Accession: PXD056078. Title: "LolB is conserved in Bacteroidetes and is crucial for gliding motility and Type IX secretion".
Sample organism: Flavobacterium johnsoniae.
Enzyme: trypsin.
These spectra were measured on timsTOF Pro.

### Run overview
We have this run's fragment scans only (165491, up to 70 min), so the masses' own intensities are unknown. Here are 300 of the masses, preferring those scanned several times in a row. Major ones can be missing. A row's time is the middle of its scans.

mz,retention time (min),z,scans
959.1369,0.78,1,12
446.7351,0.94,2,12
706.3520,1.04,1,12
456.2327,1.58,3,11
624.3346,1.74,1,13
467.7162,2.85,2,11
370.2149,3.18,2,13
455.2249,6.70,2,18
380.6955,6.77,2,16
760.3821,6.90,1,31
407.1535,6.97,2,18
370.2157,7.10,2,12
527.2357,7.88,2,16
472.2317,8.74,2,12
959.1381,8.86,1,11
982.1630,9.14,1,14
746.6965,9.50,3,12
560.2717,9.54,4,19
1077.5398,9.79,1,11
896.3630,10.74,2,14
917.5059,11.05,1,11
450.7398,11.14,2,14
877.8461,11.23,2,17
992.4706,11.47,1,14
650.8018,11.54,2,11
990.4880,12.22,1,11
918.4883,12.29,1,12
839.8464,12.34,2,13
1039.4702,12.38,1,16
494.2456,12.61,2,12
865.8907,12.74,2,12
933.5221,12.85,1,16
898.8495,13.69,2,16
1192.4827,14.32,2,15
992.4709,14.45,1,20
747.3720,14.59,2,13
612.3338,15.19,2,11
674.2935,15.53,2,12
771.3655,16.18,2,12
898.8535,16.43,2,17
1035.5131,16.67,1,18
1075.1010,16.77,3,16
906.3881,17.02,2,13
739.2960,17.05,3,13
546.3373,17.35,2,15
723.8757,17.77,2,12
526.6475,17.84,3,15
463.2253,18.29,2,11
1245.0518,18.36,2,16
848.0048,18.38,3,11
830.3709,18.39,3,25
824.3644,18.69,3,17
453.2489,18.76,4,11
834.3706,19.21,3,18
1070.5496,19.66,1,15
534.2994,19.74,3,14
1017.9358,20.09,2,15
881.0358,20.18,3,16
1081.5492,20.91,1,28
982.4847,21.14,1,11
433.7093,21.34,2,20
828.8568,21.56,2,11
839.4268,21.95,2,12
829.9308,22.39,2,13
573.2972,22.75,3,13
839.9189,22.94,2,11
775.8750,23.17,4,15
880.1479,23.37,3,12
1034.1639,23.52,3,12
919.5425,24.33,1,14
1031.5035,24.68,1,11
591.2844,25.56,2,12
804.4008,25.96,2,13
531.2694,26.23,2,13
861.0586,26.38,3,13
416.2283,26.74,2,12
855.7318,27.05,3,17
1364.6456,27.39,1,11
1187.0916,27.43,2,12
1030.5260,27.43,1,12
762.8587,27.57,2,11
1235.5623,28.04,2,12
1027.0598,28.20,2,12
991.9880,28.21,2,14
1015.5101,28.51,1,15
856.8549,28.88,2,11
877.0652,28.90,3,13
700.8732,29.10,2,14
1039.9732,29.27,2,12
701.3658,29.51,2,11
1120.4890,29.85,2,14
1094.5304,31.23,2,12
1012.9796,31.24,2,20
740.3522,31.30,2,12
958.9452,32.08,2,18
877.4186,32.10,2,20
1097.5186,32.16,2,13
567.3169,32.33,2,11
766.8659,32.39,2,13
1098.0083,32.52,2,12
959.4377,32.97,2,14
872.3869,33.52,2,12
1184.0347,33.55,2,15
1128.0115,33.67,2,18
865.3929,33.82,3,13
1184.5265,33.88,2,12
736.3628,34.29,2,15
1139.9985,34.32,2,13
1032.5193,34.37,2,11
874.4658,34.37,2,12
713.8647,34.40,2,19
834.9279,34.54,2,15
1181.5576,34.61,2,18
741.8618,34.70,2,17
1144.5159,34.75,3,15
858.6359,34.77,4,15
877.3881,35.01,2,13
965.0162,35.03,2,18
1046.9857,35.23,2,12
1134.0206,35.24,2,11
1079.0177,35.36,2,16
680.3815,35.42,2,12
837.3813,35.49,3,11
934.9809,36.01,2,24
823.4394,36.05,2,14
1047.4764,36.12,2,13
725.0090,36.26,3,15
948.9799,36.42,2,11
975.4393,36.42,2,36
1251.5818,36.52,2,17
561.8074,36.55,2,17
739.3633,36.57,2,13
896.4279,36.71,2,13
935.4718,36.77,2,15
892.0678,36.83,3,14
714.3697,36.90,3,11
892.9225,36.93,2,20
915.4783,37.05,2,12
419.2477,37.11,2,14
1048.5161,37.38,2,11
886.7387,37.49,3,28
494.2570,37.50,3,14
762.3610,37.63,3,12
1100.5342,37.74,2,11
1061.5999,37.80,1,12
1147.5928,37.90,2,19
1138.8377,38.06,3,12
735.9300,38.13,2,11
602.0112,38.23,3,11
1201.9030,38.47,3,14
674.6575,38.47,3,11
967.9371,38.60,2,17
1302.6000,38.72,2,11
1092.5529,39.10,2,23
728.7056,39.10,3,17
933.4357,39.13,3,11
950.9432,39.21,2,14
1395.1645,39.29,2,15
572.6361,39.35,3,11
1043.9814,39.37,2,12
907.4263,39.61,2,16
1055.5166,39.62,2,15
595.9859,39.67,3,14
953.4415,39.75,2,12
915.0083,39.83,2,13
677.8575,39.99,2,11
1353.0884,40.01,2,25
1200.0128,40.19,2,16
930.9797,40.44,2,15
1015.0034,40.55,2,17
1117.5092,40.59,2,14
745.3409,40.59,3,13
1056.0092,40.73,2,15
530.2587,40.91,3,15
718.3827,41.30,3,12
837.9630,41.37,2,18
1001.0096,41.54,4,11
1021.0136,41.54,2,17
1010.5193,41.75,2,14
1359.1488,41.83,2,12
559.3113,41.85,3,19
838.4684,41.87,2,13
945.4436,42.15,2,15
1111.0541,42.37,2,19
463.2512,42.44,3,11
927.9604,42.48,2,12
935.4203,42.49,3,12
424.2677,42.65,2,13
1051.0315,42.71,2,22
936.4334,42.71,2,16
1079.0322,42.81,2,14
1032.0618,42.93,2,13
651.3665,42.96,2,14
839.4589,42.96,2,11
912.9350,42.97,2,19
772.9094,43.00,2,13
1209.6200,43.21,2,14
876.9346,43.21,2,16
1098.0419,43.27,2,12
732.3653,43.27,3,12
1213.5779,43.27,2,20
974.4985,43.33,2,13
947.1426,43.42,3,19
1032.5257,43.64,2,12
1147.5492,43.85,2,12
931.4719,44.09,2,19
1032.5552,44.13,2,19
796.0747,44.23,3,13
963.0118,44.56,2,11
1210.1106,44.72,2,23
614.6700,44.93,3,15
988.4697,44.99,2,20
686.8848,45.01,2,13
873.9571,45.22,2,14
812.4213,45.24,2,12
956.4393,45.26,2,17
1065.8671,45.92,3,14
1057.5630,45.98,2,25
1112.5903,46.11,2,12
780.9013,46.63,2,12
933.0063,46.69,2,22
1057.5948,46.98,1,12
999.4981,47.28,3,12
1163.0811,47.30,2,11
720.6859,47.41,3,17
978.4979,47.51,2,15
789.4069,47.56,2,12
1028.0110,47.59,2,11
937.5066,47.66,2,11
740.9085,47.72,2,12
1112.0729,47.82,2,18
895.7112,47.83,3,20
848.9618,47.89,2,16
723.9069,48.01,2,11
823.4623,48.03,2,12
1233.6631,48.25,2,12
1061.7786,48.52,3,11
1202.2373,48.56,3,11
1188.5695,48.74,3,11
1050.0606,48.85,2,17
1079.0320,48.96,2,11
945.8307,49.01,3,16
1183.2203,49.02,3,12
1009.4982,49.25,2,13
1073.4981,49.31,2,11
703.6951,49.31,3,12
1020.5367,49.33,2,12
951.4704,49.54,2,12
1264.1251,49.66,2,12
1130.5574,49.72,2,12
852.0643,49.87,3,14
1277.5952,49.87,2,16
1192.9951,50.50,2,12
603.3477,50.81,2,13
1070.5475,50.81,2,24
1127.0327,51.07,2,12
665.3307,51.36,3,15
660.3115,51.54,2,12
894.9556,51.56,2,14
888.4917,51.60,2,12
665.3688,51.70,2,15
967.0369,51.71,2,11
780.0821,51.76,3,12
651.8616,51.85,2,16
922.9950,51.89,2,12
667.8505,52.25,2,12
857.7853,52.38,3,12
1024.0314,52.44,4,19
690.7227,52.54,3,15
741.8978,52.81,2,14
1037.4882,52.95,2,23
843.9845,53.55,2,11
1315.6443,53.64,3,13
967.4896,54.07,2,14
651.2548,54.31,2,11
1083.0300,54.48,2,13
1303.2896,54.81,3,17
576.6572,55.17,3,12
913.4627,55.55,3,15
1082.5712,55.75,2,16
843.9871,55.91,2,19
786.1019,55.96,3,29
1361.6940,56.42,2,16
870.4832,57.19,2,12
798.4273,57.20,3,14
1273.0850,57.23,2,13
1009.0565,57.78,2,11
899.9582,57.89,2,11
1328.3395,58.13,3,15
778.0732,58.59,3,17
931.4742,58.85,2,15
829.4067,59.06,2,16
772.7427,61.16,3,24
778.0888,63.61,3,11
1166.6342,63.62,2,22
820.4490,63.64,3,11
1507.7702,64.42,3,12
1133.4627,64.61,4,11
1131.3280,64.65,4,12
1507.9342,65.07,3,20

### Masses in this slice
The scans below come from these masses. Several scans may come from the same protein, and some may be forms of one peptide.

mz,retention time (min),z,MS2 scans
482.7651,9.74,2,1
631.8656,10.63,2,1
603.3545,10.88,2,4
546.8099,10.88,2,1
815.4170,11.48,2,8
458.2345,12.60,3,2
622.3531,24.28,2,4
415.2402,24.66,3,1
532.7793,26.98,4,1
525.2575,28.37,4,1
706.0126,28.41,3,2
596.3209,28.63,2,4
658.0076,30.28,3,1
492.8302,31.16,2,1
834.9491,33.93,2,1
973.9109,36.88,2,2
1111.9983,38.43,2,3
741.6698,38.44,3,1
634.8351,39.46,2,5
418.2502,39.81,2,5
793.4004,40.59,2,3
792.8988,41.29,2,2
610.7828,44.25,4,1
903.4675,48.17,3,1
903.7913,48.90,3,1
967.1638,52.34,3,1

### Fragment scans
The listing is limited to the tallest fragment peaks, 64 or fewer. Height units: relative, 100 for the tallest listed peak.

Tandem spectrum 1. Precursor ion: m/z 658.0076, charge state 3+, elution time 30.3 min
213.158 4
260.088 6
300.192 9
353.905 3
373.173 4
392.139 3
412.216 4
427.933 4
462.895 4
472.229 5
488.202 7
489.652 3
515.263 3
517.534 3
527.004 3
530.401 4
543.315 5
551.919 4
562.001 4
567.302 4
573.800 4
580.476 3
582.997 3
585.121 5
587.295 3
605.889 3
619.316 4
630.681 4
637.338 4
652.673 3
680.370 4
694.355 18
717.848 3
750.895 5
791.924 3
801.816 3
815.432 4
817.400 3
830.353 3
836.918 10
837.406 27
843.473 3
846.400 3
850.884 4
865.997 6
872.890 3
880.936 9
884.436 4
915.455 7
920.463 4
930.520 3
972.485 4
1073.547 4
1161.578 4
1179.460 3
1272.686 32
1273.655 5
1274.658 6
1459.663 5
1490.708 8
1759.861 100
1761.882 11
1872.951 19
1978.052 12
Peak identities: 543.32 -> y5+; 680.37 -> y6+ +H; 930.52 -> y8+ +HI; 1272.69 -> y12+; 694.36 -> y13++ +D; 750.90 -> y14++ +I; 836.92 -> y16++ +GD; 1759.86 -> y17+ +S; 587.30 -> y17+++; 1872.95 -> y18+ +I; 213.16 -> b2+ +VI; 300.19 -> b3+ +S; 412.22 -> y4-H2O+; 260.09 -> SGD internal; 373.17 -> ISGD internal
Proposed sequence: VISGDIDPTSGHIHLEPGK
Reliability: 99%
Protein: Probable ATP-binding protein YbiT (SAMN05444388_10220, A0A1M6XU67)

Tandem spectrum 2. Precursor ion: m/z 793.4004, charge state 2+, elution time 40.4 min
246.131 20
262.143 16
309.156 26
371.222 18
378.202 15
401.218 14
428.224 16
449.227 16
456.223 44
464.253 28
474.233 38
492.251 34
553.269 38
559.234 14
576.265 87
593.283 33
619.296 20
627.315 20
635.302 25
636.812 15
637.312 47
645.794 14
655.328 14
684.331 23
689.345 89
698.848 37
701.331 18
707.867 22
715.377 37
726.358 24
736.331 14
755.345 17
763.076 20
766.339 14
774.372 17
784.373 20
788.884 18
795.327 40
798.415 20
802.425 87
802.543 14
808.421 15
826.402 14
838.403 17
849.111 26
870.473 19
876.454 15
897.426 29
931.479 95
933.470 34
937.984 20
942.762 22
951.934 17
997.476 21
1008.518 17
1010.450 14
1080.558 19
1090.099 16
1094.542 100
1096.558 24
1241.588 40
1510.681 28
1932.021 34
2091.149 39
Peak identities: 576.27 -> y5+; 689.35 -> y6+ +L; 802.43 -> y7+ +I; 931.48 -> y8+ +E; 1094.54 -> y9+ +Y; 1241.59 -> y10+ +F; 492.25 -> b5+; 897.43 -> b8+ +YEI; 559.23 -> y5-NH3+; 698.85 -> y12-NH3++; 474.23 -> b5-H2O+; 766.34 -> b7-H2O+; 464.25 -> a5+; 784.37 -> p-H2O++; 553.27 -> FYEI internal
Proposed sequence: ATTAFYEILN(deam)GEQK
Reliability: 40%
Alternatives: ATTAFYEILNGEQ(deam)K (prob. 30%); something else (prob. 30%)
Too few site-determining ions to place the modification firmly.
Protein: Probable ATP-binding protein YbiT (SAMN05444388_10220, A0A1M6XU67), if the peptide is right

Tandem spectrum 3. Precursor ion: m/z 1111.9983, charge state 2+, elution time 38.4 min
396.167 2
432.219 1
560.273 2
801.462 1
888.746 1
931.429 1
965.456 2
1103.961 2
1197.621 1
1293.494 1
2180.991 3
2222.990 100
Peak identities: 432.22 -> y3+ +EQR; 560.27 -> y4+ +Q; 801.46 -> y6+ +KI; 1293.49 -> b10+; 2222.99 -> p+
Proposed sequence: YMTFDEYLDDEKIQEQR
Reliability: 90%
Protein: Probable ATP-binding protein YbiT (SAMN05444388_10220, A0A1M6XU67)

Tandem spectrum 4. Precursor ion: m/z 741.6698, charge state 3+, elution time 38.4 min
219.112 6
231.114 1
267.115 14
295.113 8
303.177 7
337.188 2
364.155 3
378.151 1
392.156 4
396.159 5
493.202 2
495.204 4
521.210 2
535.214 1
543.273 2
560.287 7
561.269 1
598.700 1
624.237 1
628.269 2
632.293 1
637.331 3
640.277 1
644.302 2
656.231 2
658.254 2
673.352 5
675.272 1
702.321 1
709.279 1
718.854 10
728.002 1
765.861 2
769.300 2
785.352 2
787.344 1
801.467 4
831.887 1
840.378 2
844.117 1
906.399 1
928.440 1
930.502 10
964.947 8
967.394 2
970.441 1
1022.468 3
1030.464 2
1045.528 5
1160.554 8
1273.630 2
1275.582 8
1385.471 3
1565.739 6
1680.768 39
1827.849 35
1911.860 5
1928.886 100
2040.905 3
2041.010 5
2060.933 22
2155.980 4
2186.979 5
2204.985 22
Peak identities: 303.18 -> y2+ +QR; 560.29 -> y4+ +QE; 673.35 -> y5+ +I; 337.19 -> y5++; 801.47 -> y6+ +K; 930.50 -> y7+ +E; 1045.53 -> y8+ +D; 1160.55 -> y9+ +D; 1273.63 -> y10+ +L; 637.33 -> y10++; 718.85 -> y11++ +Y; 1565.74 -> y12+ +E; 1680.77 -> y13+ +D; 1827.85 -> y14+ +F; 1928.89 -> y15+ +T; 964.95 -> y15++; 1030.46 -> y16++ +M; 295.11 -> b2+ +YM; 396.16 -> b3+ +T; 658.25 -> b5+ +FD; 831.89 -> y13-H2O++; 1911.86 -> y15-NH3+; 378.15 -> b3-H2O+; 267.12 -> a2+
Proposed sequence: YMTFDEYLDDEKIQEQR
Reliability: 99%
Protein: Probable ATP-binding protein YbiT (SAMN05444388_10220, A0A1M6XU67)

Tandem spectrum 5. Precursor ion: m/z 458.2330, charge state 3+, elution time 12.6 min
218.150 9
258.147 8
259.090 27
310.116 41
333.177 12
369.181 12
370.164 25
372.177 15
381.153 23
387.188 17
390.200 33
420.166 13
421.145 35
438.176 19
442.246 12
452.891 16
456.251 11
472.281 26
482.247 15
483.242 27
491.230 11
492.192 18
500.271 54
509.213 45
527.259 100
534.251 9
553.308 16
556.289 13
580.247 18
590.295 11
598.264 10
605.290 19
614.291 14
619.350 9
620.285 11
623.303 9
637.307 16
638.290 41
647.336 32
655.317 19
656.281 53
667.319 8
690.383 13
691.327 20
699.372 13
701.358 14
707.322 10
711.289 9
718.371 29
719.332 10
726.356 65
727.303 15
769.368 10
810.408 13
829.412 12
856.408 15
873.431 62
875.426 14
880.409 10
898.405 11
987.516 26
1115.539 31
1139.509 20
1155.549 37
Peak identities: 218.15 -> y2+ +AK; 333.18 -> y3+ +D; 390.20 -> y4+ +G; 527.26 -> y5+ +H; 655.32 -> y6+ +Q; 726.36 -> y7+ +A; 873.43 -> y8+ +F; 1115.54 -> y10+ +EI; 258.15 -> b2+ +KE; 387.19 -> b3+ +E; 500.27 -> b4+ +I; 647.34 -> b5+ +F; 718.37 -> b6+ +A; 1155.55 -> b10+; 637.31 -> y6-H2O+; 638.29 -> y6-NH3+; 856.41 -> y8-NH3+; 614.29 -> y11-NH3++; 369.18 -> b3-H2O+; 370.16 -> b3-NH3+; 483.24 -> b4-NH3+; 701.36 -> b6-NH3+; 829.41 -> b7-NH3+; 605.29 -> b11-NH3++; 472.28 -> a4+; 619.35 -> a5+; 690.38 -> a6+; 310.12 -> HGD internal; 372.18 -> EEI internal; 381.15 -> HGDA internal; 438.18 -> QHGD internal
Proposed sequence: KEEIFAQHGDAK
Reliability: 99%
Protein: Small ribosomal subunit protein uS15 (rpsO, A5FJZ2)

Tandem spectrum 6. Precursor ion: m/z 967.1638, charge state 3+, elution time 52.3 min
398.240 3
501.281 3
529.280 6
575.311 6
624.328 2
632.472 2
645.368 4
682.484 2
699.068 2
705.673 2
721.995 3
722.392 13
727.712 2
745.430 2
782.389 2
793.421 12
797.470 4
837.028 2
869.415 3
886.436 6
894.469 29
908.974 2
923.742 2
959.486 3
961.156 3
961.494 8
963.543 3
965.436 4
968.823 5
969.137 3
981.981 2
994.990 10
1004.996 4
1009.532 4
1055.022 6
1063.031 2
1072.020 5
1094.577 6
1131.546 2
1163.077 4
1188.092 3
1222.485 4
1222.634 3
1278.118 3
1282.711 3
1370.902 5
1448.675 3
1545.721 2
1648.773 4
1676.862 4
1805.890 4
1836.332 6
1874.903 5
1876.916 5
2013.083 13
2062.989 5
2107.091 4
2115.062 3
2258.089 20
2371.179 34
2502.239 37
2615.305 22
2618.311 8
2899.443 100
Peak identities: 575.31 -> y5+; 722.39 -> y6+ +F; 793.42 -> y7+ +A; 894.47 -> y8+ +T; 1094.58 -> y10+ +SI; 1072.02 -> y19++; 2258.09 -> y20+ +D; 2371.18 -> y21+ +L; 2502.24 -> y22+ +M; 2615.31 -> y23+ +L; 398.24 -> b4+; 529.28 -> b5+ +M; 886.44 -> b8+ +LDE; 782.39 -> b14++; 1676.86 -> b15+ +L; 1805.89 -> b16+ +E; 1163.08 -> b21++; 1063.03 -> y19-H2O++; 869.42 -> b8-NH3+; 1545.72 -> b14-H2O+; 1874.90 -> b17-H2O+; 994.99 -> b18-NH3++; 961.16 -> p-H2O+++; 961.49 -> p-NH3+++; 2899.44 -> p+
Proposed sequence: ANVLMLDEPTNHLDLESITAFNNSLK
Reliability: 99%
Protein: Probable ATP-binding protein YbiT (SAMN05444388_10220, A0A1M6XU67)

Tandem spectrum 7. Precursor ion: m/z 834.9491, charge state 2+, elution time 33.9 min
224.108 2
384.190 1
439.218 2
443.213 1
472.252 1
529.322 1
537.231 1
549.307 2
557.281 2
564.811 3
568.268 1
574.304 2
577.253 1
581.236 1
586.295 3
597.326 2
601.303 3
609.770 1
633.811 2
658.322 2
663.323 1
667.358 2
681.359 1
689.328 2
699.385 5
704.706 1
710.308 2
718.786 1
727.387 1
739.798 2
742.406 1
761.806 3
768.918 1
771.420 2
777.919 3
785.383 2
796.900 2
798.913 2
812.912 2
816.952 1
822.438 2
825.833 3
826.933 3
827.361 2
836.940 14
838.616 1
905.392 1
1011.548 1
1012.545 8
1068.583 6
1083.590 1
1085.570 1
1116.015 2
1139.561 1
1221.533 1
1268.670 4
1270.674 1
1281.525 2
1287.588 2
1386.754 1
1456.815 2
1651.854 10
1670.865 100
Peak identities: 586.30 -> y4+; 699.39 -> y5+ +L; 1011.55 -> y8+ +QIA; 1068.58 -> y9+ +G; 1268.67 -> y11+ +AE; 727.39 -> y13++ +GK; 777.92 -> y14++ +T; 472.25 -> b5+; 601.30 -> b6+ +E; 658.32 -> b7+ +G; 1083.59 -> b11+; 681.36 -> y5-H2O+; 768.92 -> y14-H2O++; 384.19 -> b4-NH3+
Proposed sequence: NTGKAEGQIALFTYR
Reliability: 90%
Protein: Small ribosomal subunit protein uS15 (rpsO, A5FJZ2)

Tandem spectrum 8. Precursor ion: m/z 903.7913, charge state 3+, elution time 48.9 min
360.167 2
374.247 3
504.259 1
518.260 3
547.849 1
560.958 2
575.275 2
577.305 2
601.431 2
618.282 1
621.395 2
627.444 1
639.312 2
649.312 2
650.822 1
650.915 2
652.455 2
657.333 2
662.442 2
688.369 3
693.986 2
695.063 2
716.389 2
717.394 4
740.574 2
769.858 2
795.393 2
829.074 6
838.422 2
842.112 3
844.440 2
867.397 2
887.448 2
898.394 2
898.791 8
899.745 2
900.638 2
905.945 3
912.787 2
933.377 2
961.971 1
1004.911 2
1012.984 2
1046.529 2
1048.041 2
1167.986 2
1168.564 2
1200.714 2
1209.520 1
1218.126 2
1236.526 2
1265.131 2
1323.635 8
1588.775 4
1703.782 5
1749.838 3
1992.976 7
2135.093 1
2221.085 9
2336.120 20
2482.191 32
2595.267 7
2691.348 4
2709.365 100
Peak identities: 518.26 -> y6+; 575.28 -> y7+ +G; 688.37 -> y8+ +I; 844.44 -> y10+ +GV; 504.26 -> y11++ +Y; 1992.98 -> y20+; 1046.53 -> y21++ +V; 2221.09 -> y22+ +E; 2336.12 -> y23+ +D; 1168.56 -> y23++; 374.25 -> b3+ +ILF; 717.39 -> b6+ +DEV; 795.39 -> b14++; 961.97 -> b17++ +IYG; 2135.09 -> b19+ +VI; 2709.37 -> p+
Proposed sequence: ILFDEVNTTFTHGNIYGVIGAN(deam)GAGK
Reliability: 80%
Alternatives: something else (prob. 20%)
Protein: Probable ATP-binding protein YbiT (SAMN05444388_10220, A0A1M6XU67), if the peptide is right

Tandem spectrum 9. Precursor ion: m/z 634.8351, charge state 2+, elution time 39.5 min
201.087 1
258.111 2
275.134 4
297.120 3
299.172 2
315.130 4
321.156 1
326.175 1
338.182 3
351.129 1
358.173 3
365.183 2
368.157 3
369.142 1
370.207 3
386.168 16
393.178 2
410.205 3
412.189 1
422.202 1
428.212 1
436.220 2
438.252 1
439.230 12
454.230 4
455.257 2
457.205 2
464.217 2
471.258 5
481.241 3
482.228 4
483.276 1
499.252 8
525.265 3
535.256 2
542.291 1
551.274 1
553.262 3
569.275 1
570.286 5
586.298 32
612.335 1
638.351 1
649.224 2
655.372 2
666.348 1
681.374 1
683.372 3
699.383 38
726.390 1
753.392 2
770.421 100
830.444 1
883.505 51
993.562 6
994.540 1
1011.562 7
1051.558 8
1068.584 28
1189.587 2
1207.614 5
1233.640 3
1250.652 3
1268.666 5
Relative to scan 7, the neutral mass is about 400.23 Da lighter. Recurring here: that scan's y4+, y5+, y8+ and y9+. Moved by the same mass: that scan's b11+ to 683.37 (b7+ here).
Peak identities: 338.18 -> y2+ +YR; 439.23 -> y3+ +T; 586.30 -> y4+ +F; 699.38 -> y5+ +L; 770.42 -> y6+ +A; 883.51 -> y7+ +I; 1011.56 -> y8+ +Q; 1068.58 -> y9+ +G; 201.09 -> b2+ +AE; 258.11 -> b3+ +G; 386.17 -> b4+ +Q; 499.25 -> b5+ +I; 570.29 -> b6+ +A; 683.37 -> b7+ +L; 830.44 -> b8+ +F; 321.16 -> y2-NH3+; 422.20 -> y3-NH3+; 569.28 -> y4-NH3+; 681.37 -> y5-H2O+; 753.39 -> y6-NH3+; 994.54 -> y8-NH3+; 1051.56 -> y9-NH3+; 368.16 -> b4-H2O+; 369.14 -> b4-NH3+; 481.24 -> b5-H2O+; 482.23 -> b5-NH3+; 553.26 -> b6-NH3+; 666.35 -> b7-NH3+; 358.17 -> a4+; 471.26 -> a5+; 542.29 -> a6+; 1268.67 -> p+; 297.12 -> EGQ-H2O internal; 299.17 -> GQI internal; 315.13 -> EGQ internal; 370.21 -> GQIA internal; 412.19 -> FTY internal; 428.21 -> EGQI internal
Proposed sequence: AEGQIALFTYR
Reliability: 99%
Protein: Small ribosomal subunit protein uS15 (rpsO, A5FJZ2)

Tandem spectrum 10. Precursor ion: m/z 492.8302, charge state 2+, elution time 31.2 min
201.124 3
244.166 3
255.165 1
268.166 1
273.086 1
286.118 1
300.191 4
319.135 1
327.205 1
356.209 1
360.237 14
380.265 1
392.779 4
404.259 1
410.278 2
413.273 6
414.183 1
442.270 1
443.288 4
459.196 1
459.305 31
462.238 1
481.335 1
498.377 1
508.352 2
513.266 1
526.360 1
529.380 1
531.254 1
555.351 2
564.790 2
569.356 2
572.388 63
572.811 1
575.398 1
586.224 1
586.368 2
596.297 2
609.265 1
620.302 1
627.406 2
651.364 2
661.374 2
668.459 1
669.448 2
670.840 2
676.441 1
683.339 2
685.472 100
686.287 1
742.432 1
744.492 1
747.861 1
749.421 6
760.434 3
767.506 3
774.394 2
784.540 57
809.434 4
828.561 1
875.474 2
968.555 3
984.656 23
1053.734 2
Peak identities: 360.24 -> y3+ +GKR; 459.31 -> y4+ +V; 572.39 -> y5+ +L; 685.47 -> y6+ +L; 784.54 -> y7+ +V; 392.78 -> y7++; 201.12 -> b2+ +SL; 300.19 -> b3+ +V; 413.27 -> b4+ +L; 526.36 -> b5+ +L; 442.27 -> y4-NH3+; 767.51 -> y7-NH3+; 508.35 -> b5-H2O+; 984.66 -> p+
Proposed sequence: SLVLLVGKR
Reliability: 99%
Protein: Small ribosomal subunit protein uS15 (rpsO, A5FJZ2)

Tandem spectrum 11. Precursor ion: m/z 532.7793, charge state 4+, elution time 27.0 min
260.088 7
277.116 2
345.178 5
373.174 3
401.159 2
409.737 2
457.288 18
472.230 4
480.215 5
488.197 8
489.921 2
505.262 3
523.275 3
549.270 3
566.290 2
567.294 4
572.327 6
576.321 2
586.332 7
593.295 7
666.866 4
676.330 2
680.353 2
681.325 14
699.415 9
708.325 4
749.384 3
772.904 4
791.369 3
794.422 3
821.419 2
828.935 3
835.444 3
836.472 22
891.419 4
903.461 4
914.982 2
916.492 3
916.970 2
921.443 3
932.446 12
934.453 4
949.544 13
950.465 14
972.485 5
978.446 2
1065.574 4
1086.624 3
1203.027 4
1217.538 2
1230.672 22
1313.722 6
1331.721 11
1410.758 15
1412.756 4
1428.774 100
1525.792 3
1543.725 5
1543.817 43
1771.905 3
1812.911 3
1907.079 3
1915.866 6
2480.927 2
Relative to scan 1, the neutral mass is about 156.09 Da heavier. Moved by the same mass, divided by the ion's charge: scan 1's y5+ to 699.42 (y6+ here), y6+ to 836.47 (y7+ here), y8+ to 1086.62 (y9+ here), y12+ to 1428.77 (y13+ here), y14++ to 828.94 (y15++ here).
Peak identities: 457.29 -> y4+; 586.33 -> y5+ +E; 699.42 -> y6+ +L; 836.47 -> y7+ +H; 949.54 -> y8+ +I; 1086.62 -> y9+ +H; 572.33 -> y10++ +G; 1230.67 -> y11+ +S; 1331.72 -> y12+ +T; 1428.77 -> y13+ +P; 1543.82 -> y14+ +D; 828.94 -> y15++ +I; 1771.91 -> y16+ +D; 914.98 -> y17++ +G; 409.74 -> y7-H2O++; 1313.72 -> y12-H2O+; 1410.76 -> y13-H2O+; 1525.79 -> y14-H2O+; 260.09 -> SGD internal; 373.17 -> ISGD internal
Proposed sequence: VISGDIDPTSGHIHLEPGKR
Reliability: 90%
Protein: Probable ATP-binding protein YbiT (SAMN05444388_10220, A0A1M6XU67)

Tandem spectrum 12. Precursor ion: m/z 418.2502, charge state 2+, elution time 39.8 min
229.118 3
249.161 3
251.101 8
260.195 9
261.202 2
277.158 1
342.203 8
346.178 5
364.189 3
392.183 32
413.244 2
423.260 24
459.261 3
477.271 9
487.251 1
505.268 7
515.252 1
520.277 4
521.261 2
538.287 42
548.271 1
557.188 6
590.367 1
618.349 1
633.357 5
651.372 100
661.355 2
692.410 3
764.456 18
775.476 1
Peak identities: 260.20 -> y2+ +LK; 423.26 -> y3+ +Y; 538.29 -> y4+ +D; 651.37 -> y5+ +L; 764.46 -> y6+ +L; 413.24 -> b4+; 520.28 -> y4-H2O+; 521.26 -> y4-NH3+; 633.36 -> y5-H2O+; 229.12 -> LD internal; 342.20 -> LLD internal; 392.18 -> LDY internal; 505.27 -> LLDY internal
Proposed sequence: ALLDYLK
Reliability: 80%
Alternatives: AIIDYLK (prob. 15%)
The sequence fits with Ile and with Leu.
Protein: Small ribosomal subunit protein uS15 (rpsO, A5FJZ2)

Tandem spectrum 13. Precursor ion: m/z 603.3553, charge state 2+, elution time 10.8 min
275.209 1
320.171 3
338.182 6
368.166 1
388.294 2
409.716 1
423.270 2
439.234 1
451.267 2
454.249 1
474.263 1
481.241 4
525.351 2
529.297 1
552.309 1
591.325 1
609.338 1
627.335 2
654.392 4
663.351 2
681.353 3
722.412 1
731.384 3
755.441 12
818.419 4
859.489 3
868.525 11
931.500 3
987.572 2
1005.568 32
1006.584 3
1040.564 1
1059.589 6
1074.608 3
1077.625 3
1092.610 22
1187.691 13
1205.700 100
Peak identities: 275.21 -> y2+ +KK; 388.29 -> y3+ +L; 525.35 -> y4+ +H; 654.39 -> y5+ +E; 755.44 -> y6+ +T; 868.53 -> y7+ +L; 1005.57 -> y8+ +H; 1092.61 -> y9+ +S; 338.18 -> b3+ +ISH; 451.27 -> b4+ +L; 552.31 -> b5+ +T; 681.35 -> b6+ +E; 818.42 -> b7+ +H; 409.72 -> b7++; 931.50 -> b8+ +L; 1059.59 -> b9+ +K; 987.57 -> y8-H2O+; 1074.61 -> y9-H2O+; 320.17 -> b3-H2O+; 663.35 -> b6-H2O+; 423.27 -> a4+; 1205.70 -> p+; 481.24 -> HLTE internal
Proposed sequence: ISHLTEHLKK
Reliability: 99%
Protein: Small ribosomal subunit protein uS15 (rpsO, A5FJZ2)

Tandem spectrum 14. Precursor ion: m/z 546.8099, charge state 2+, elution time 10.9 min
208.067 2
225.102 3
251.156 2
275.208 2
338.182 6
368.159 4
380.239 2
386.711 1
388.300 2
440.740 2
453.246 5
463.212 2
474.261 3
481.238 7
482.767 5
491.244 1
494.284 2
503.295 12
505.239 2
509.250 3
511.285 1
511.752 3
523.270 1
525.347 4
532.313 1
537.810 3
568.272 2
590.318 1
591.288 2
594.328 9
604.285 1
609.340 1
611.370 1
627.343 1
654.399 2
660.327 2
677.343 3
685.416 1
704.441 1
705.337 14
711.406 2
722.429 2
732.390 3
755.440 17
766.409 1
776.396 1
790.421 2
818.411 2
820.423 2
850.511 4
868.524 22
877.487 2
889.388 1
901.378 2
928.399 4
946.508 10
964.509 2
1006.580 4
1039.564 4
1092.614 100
Compared with scan 13, this peptide measures about 113.09 Da lighter. Shared peaks include that scan's y2+, y4+, y5+, y6+ and y7+. Shifted by that mass: that scan's b4+ to 338.18 (b3+ here), b6+ to 568.27 (b5+ here), b7+ to 705.34 (b6+ here), b8+ to 818.41 (b7+ here), b9+ to 946.51 (b8+ here).
Peak identities: 275.21 -> y2+ +KK; 525.35 -> y4+ +HL; 654.40 -> y5+ +E; 755.44 -> y6+ +T; 868.52 -> y7+ +L; 503.30 -> y8++ +H; 338.18 -> b3+ +SHL; 568.27 -> b5+ +TE; 705.34 -> b6+ +H; 818.41 -> b7+ +L; 946.51 -> b8+ +K; 850.51 -> y7-H2O+; 494.28 -> y8-H2O++; 790.42 -> a7+; 537.81 -> p-H2O++; 1092.61 -> p+; 368.16 -> TEH internal; 481.24 -> HLTE internal
Proposed sequence: SHLTEHLKK
Reliability: 99%
Protein: Small ribosomal subunit protein uS15 (rpsO, A5FJZ2)

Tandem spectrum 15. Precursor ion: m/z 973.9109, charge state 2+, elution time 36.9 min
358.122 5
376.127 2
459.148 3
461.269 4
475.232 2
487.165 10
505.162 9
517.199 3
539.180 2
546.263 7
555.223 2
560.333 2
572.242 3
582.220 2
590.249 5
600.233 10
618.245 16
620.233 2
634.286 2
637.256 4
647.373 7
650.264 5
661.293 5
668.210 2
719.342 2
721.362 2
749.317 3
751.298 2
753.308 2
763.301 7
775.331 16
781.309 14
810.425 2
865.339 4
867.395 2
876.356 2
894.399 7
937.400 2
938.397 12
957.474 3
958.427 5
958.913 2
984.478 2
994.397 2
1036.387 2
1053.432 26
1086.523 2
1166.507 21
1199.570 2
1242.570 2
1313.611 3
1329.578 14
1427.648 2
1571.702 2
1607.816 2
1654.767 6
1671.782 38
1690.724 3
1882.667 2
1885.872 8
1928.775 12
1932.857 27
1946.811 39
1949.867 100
Peak identities: 475.23 -> y4+; 546.26 -> y5+ +A; 661.29 -> y6+ +D; 775.33 -> y7+ +N; 938.40 -> y8+ +Y; 1053.43 -> y9+ +D; 1166.51 -> y10+ +L; 1329.58 -> y11+ +Y; 1571.70 -> y13+ +EL; 505.16 -> b4+; 618.25 -> b5+ +L; 781.31 -> b6+ +Y; 894.40 -> b7+ +L; 1036.39 -> y9-NH3+; 600.23 -> b5-H2O+; 763.30 -> b6-H2O+; 590.25 -> a5+; 1946.81 -> p+
Proposed sequence: EMDELYLDYNDANADR
Reliability: 99%
Protein: Probable ATP-binding protein YbiT (SAMN05444388_10220, A0A1M6XU67)

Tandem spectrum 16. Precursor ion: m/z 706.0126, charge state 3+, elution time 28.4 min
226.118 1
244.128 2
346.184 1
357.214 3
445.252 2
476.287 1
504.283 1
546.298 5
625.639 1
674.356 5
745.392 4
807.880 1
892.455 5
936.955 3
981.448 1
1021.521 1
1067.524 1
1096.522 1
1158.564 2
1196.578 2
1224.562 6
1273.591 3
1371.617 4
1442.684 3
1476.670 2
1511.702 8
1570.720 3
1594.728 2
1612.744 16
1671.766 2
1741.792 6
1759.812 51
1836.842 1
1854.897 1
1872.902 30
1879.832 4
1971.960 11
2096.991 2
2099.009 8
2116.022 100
Peak identities: 346.18 -> y3+ +GNR; 445.25 -> y4+ +V; 546.30 -> y5+ +T; 674.36 -> y6+ +Q; 745.39 -> y7+ +A; 892.46 -> y8+ +F; 1021.52 -> y9+ +E; 1158.56 -> y10+ +H; 1273.59 -> y11+ +D; 1511.70 -> y13+ +TH; 1612.74 -> y14+ +T; 1759.81 -> y15+ +F; 1872.90 -> y16+ +I; 936.96 -> y16++; 1971.96 -> y17+ +V; 244.13 -> b3+ +GSV; 357.21 -> b4+ +I; 504.28 -> b5+ +F; 1224.56 -> b11+; 1371.62 -> b12+ +F; 1442.68 -> b13+ +A; 1570.72 -> b14+ +Q; 1671.77 -> b15+ +T; 1594.73 -> y14-H2O+; 1741.79 -> y15-H2O+; 1854.90 -> y16-H2O+; 226.12 -> b3-H2O+; 476.29 -> a5+; 2116.02 -> p+
Proposed sequence: GSVIFTTHDHEFAQTVGNR
Reliability: 99%
Protein: Probable ATP-binding protein YbiT (SAMN05444388_10220, A0A1M6XU67)

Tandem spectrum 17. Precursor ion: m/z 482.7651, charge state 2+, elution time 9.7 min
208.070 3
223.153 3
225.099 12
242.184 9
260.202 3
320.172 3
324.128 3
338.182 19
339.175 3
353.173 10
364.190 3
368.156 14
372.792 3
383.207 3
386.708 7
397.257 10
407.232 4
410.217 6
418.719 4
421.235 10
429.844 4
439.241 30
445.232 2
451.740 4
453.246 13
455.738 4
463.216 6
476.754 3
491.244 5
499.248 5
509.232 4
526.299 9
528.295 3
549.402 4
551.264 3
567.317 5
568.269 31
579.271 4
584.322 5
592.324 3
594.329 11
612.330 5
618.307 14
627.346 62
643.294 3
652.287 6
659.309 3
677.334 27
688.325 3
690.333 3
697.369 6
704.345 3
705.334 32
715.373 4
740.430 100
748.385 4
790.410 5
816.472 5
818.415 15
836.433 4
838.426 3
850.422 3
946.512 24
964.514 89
Compared with scan 14, the neutral mass is about 128.09 Da lighter. The peaks in common include that scan's b3+, b5+, b6+ and b7+. Moved by the same mass, divided by the ion's charge: that scan's y4+ to 397.26 (y3+ here), y5+ to 526.30 (y4+ here), y6+ to 627.35 (y5+ here), y7+ to 740.43 (y6+ here), y8++ to 439.24 (y7++ here).
Peak identities: 260.20 -> y2+ +LK; 397.26 -> y3+ +H; 526.30 -> y4+ +E; 627.35 -> y5+ +T; 740.43 -> y6+ +L; 439.24 -> y7++ +H; 225.10 -> b2+ +SH; 338.18 -> b3+ +L; 568.27 -> b5+ +TE; 705.33 -> b6+ +H; 353.17 -> b6++; 818.42 -> b7+ +L; 242.18 -> y2-H2O+; 320.17 -> b3-H2O+; 677.33 -> a6+; 368.16 -> TEH internal
Proposed sequence: SHLTEHLK
Reliability: 99%
Protein: Small ribosomal subunit protein uS15 (rpsO, A5FJZ2)

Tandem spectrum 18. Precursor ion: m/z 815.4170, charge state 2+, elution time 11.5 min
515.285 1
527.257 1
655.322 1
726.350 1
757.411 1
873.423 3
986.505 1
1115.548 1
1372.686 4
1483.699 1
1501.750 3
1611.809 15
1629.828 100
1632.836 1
Relative to scan 5, the neutral mass is about 257.14 Da heavier. The peaks in common include scan 5's y5+, y6+, y7+, y8+ and y10+. Moved by the same mass: that scan's b2+ to 515.29 (b4+ here), b4+ to 757.41 (b6+ here).
Peak identities: 527.26 -> y5+; 655.32 -> y6+ +Q; 726.35 -> y7+ +A; 873.42 -> y8+ +F; 986.51 -> y9+ +I; 1115.55 -> y10+ +E; 1372.69 -> y12+ +KE; 515.29 -> b4+; 757.41 -> b6+ +EI; 1483.70 -> b13+; 1629.83 -> p+
Proposed sequence: EKKEEIFAQHGDAK
Reliability: 90%
Protein: Small ribosomal subunit protein uS15 (rpsO, A5FJZ2)

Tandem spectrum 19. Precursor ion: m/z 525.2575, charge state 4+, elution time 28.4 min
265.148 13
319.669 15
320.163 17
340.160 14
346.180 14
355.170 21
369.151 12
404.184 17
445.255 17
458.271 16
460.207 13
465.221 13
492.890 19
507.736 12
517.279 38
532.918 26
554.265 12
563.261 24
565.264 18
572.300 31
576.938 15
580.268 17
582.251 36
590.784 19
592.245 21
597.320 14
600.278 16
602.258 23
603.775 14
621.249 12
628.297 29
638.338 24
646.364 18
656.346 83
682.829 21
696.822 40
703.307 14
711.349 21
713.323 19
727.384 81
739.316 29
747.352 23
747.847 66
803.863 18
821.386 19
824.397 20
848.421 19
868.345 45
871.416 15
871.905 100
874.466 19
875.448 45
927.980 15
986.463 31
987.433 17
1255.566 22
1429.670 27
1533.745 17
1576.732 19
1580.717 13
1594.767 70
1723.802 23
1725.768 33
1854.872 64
Compared with scan 16, the neutral mass is about 18.02 Da lighter. The peaks in common include scan 16's y3+ and y4+. Moved by the same mass: that scan's y6+ to 656.35, y7+ to 727.38, y11+ to 1255.57, y16+ to 1854.87.
Peak identities: 346.18 -> y3+ +GNR; 445.26 -> y4+ +V; 656.35 -> y6+ +QT(-h2o); 727.38 -> y7+ +A; 874.47 -> y8+ +F; 1255.57 -> y11+ +DHE; 628.30 -> y11++; 696.82 -> y12++ +H; 747.35 -> y13++ +T; 1594.77 -> y14+ +T; 871.42 -> y15++ +F; 1854.87 -> y16+ +I; 638.34 -> y6-H2O+; 319.67 -> y6-H2O++; 320.16 -> y6-NH3++; 986.46 -> y9-NH3+; 1576.73 -> y14-H2O+; 1723.80 -> y15-H2O+; 603.78 -> b11-H2O++; 340.16 -> TTH internal
Proposed sequence: GSVIFTTHDHEFAQT(-h2o)VGNR
Reliability: 85%
Alternatives: something else (prob. 15%)
Protein: Probable ATP-binding protein YbiT (SAMN05444388_10220, A0A1M6XU67)

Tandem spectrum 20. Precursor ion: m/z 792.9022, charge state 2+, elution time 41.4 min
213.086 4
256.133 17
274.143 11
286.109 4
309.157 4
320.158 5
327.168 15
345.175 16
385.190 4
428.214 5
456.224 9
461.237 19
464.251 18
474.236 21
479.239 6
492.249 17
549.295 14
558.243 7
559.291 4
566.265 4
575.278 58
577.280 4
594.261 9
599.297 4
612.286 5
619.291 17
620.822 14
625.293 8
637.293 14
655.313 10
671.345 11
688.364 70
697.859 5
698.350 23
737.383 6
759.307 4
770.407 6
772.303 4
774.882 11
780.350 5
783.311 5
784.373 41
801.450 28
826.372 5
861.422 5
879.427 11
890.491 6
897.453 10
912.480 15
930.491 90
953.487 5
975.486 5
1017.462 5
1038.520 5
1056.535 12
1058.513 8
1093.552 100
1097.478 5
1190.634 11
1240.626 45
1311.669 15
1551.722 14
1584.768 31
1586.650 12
Peak identities: 461.24 -> y4+; 575.28 -> y5+ +N; 688.36 -> y6+ +L; 801.45 -> y7+ +I; 930.49 -> y8+ +E; 1093.55 -> y9+ +Y; 1240.63 -> y10+ +F; 620.82 -> y10++; 1311.67 -> y11+ +A; 274.14 -> b3+ +ATT; 345.18 -> b4+ +A; 492.25 -> b5+ +F; 655.31 -> b6+ +Y; 897.45 -> b8+ +EI; 558.24 -> y5-NH3+; 671.35 -> y6-NH3+; 912.48 -> y8-H2O+; 697.86 -> y12-H2O++; 698.35 -> y12-NH3++; 256.13 -> b3-H2O+; 327.17 -> b4-H2O+; 474.24 -> b5-H2O+; 637.29 -> b6-H2O+; 879.43 -> b8-H2O+; 464.25 -> a5+; 784.37 -> p-NH3++
Proposed sequence: ATTAFYEILNGEQK
Reliability: 99%
Protein: Probable ATP-binding protein YbiT (SAMN05444388_10220, A0A1M6XU67)

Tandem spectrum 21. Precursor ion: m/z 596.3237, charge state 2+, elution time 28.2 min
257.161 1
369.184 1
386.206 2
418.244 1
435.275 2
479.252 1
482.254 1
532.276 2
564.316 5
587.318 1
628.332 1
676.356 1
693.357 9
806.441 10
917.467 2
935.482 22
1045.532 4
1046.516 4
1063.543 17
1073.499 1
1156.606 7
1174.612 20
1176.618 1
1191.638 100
Peak identities: 435.28 -> y3+ +FIR; 564.32 -> y4+ +E; 693.36 -> y5+ +E; 806.44 -> y6+ +L; 935.48 -> y7+ +E; 1063.54 -> y8+ +Q; 532.28 -> y8++; 257.16 -> b2+ +KQ; 386.21 -> b3+ +E; 628.33 -> b5+ +LE; 418.24 -> y3-NH3+; 917.47 -> y7-H2O+; 1045.53 -> y8-H2O+; 1046.52 -> y8-NH3+; 587.32 -> p-H2O++; 1191.64 -> p+
Proposed sequence: KQELEEFIR
Reliability: 99%
Protein: Probable ATP-binding protein YbiT (SAMN05444388_10220, A0A1M6XU67)

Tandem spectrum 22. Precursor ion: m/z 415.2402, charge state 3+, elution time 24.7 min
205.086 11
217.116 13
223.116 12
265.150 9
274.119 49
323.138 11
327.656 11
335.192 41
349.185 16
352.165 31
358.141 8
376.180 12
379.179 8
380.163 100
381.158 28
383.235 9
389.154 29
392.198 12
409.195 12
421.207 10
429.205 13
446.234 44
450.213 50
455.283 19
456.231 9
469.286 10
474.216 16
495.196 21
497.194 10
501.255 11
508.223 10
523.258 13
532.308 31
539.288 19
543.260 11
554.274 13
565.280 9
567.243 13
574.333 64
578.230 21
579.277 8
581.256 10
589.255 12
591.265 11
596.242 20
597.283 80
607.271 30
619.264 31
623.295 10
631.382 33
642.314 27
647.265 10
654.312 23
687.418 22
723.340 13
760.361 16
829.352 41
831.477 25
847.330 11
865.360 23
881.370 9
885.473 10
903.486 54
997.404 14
Peak identities: 349.19 -> y3+ +SSR; 446.23 -> y4+ +P; 574.33 -> y5+ +K; 687.42 -> y6+ +I; 903.49 -> y8+ +SE; 429.21 -> y4-NH3+; 885.47 -> y8-H2O+; 539.29 -> b5-H2O+
Proposed sequence: LNISEIKPSSR
Reliability: 98%
Protein: Probable ATP-binding protein YbiT (SAMN05444388_10220, A0A1M6XU67)

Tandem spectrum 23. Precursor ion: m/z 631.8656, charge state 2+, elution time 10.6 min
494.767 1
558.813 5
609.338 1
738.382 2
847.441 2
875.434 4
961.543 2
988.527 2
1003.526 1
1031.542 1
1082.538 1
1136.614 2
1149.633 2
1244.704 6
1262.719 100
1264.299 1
Peak identities: 1149.63 -> y9+; 609.34 -> b5+; 738.38 -> b6+ +E; 875.43 -> b7+ +H; 988.53 -> b8+ +L; 494.77 -> b8++; 558.81 -> b9++ +K; 847.44 -> a7+; 1262.72 -> p+
Proposed sequence: ISH(cam)LTEHLKK
Reliability: 35%
Alternatives: something else (prob. 65%)
Protein: Small ribosomal subunit protein uS15 (rpsO, A5FJZ2), if the peptide is right

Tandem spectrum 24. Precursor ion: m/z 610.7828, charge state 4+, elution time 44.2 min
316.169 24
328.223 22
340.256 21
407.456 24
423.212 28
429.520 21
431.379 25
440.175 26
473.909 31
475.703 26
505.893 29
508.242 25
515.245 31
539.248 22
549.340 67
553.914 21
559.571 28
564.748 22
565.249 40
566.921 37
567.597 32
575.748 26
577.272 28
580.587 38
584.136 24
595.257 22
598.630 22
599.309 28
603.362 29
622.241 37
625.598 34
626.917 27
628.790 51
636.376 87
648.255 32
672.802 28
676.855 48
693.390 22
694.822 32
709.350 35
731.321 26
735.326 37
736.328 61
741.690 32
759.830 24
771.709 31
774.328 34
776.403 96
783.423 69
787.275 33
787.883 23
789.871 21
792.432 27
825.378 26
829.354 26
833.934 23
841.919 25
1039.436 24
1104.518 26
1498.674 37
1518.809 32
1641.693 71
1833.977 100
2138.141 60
Peak identities: no assignments
Proposed sequence: no peptide assigned

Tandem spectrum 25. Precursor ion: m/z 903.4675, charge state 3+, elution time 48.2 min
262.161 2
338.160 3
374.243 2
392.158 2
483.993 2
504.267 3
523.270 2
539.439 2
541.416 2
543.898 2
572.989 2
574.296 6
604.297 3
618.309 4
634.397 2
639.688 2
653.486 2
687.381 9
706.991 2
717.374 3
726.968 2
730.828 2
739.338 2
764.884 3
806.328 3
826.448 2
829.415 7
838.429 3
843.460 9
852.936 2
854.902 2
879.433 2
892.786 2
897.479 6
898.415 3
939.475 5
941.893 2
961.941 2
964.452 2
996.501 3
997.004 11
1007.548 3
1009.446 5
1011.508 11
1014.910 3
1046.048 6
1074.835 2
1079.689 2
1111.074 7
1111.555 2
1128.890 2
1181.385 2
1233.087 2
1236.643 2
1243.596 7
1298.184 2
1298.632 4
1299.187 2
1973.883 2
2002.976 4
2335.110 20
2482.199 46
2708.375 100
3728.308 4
Peak identities: 574.30 -> y7+; 687.38 -> y8+ +I; 843.46 -> y10+ +GV; 764.88 -> y16++; 838.43 -> y17++ +F; 939.48 -> y19++ +TT; 996.50 -> y20++ +N; 1046.05 -> y21++ +V; 2335.11 -> y23+ +DE; 2482.20 -> y24+ +F; 374.24 -> b3+ +ILF; 618.31 -> b5+ +DE; 717.37 -> b6+ +V; 1011.51 -> b18++; 826.45 -> y10-NH3+; 829.42 -> y17-H2O++; 1233.09 -> y24-NH3++; 2708.38 -> p+
Proposed sequence: ILFDEVNTTFTHGNIYGVIGANGAGK
Reliability: 90%
Protein: Probable ATP-binding protein YbiT (SAMN05444388_10220, A0A1M6XU67)

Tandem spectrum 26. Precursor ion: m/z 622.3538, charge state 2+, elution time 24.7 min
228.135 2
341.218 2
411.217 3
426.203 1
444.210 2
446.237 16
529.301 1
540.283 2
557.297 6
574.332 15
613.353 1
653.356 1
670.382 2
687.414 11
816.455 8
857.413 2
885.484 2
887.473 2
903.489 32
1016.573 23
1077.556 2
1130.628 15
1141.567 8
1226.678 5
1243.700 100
Same neutral mass as scan 22, at another charge and at about the same time. Shared peaks include that scan's y4+, y5+, y6+ and y8+.
Peak identities: 446.24 -> y4+; 574.33 -> y5+ +K; 687.41 -> y6+ +I; 816.46 -> y7+ +E; 903.49 -> y8+ +S; 1016.57 -> y9+ +I; 1130.63 -> y10+ +N; 228.14 -> b2+ +LN; 341.22 -> b3+ +I; 557.30 -> b5+ +SE; 670.38 -> b6+ +I; 885.48 -> y8-H2O+; 411.22 -> b4-NH3+; 653.36 -> b6-NH3+; 529.30 -> a5+; 613.35 -> p-H2O++; 1243.70 -> p+; 444.21 -> NISE internal
Proposed sequence: LNISEIKPSSR
Reliability: 99%
Protein: Probable ATP-binding protein YbiT (SAMN05444388_10220, A0A1M6XU67)

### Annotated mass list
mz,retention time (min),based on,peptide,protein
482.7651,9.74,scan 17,SHLTEHLK,rpsO
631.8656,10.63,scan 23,ISH(cam)LTEHLKK (only a guess),"rpsO, if the peptide is right"
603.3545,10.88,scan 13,ISHLTEHLKK,rpsO
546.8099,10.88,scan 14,SHLTEHLKK,rpsO
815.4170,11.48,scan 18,EKKEEIFAQHGDAK,rpsO
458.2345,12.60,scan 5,KEEIFAQHGDAK,rpsO
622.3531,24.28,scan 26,LNISEIKPSSR,Probable ATP-binding protein YbiT (A0A1M6XU67)
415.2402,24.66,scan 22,LNISEIKPSSR,Probable ATP-binding protein YbiT (A0A1M6XU67)
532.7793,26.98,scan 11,VISGDIDPTSGHIHLEPGKR,Probable ATP-binding protein YbiT (A0A1M6XU67)
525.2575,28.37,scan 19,GSVIFTTHDHEFAQT(-h2o)VGNR,Probable ATP-binding protein YbiT (A0A1M6XU67)
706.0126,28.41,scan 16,GSVIFTTHDHEFAQTVGNR,Probable ATP-binding protein YbiT (A0A1M6XU67)
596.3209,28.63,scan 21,KQELEEFIR,Probable ATP-binding protein YbiT (A0A1M6XU67)
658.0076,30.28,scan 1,VISGDIDPTSGHIHLEPGK,Probable ATP-binding protein YbiT (A0A1M6XU67)
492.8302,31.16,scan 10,SLVLLVGKR,rpsO
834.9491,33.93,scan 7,NTGKAEGQIALFTYR,rpsO
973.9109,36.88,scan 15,EMDELYLDYNDANADR,Probable ATP-binding protein YbiT (A0A1M6XU67)
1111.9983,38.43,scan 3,YMTFDEYLDDEKIQEQR,Probable ATP-binding protein YbiT (A0A1M6XU67)
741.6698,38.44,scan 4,YMTFDEYLDDEKIQEQR,Probable ATP-binding protein YbiT (A0A1M6XU67)
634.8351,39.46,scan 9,AEGQIALFTYR,rpsO
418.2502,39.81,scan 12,ALLDYLK (I or L uncertain),rpsO
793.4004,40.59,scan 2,ATTAFYEILN(deam)GEQK (only a guess),"Probable ATP-binding protein YbiT (A0A1M6XU67), if the peptide is right"
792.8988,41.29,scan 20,ATTAFYEILNGEQK,Probable ATP-binding protein YbiT (A0A1M6XU67)
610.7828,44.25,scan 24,unknown,-
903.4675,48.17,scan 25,ILFDEVNTTFTHGNIYGVIGANGAGK,Probable ATP-binding protein YbiT (A0A1M6XU67)
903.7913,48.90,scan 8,ILFDEVNTTFTHGNIYGVIGAN(deam)GAGK (uncertain),"Probable ATP-binding protein YbiT (A0A1M6XU67), if the peptide is right"
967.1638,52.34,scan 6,ANVLMLDEPTNHLDLESITAFNNSLK,Probable ATP-binding protein YbiT (A0A1M6XU67)

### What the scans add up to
- Scans 1, 3, 4, 6, 11, 15, 16, 19, 20, 21, 22, 25 and 26: 10 peptides of Probable ATP-binding protein YbiT (SAMN05444388_10220, A0A1M6XU67). These scans cover residues 15-40, 46-65, 98-113, 260-268, 290-300, 355-368, 457-482, 486-504 and 517-533 of its 539 residues. Scans 2 and 8 may belong here too.
- Scans 5, 7, 9, 10, 12, 13, 14, 17 and 18: 9 peptides of Small ribosomal subunit protein uS15 (rpsO, A5FJZ2). These scans cover residues 6-44, 54-62 and 64-70 of its 88 residues. Scan 23 may belong here too.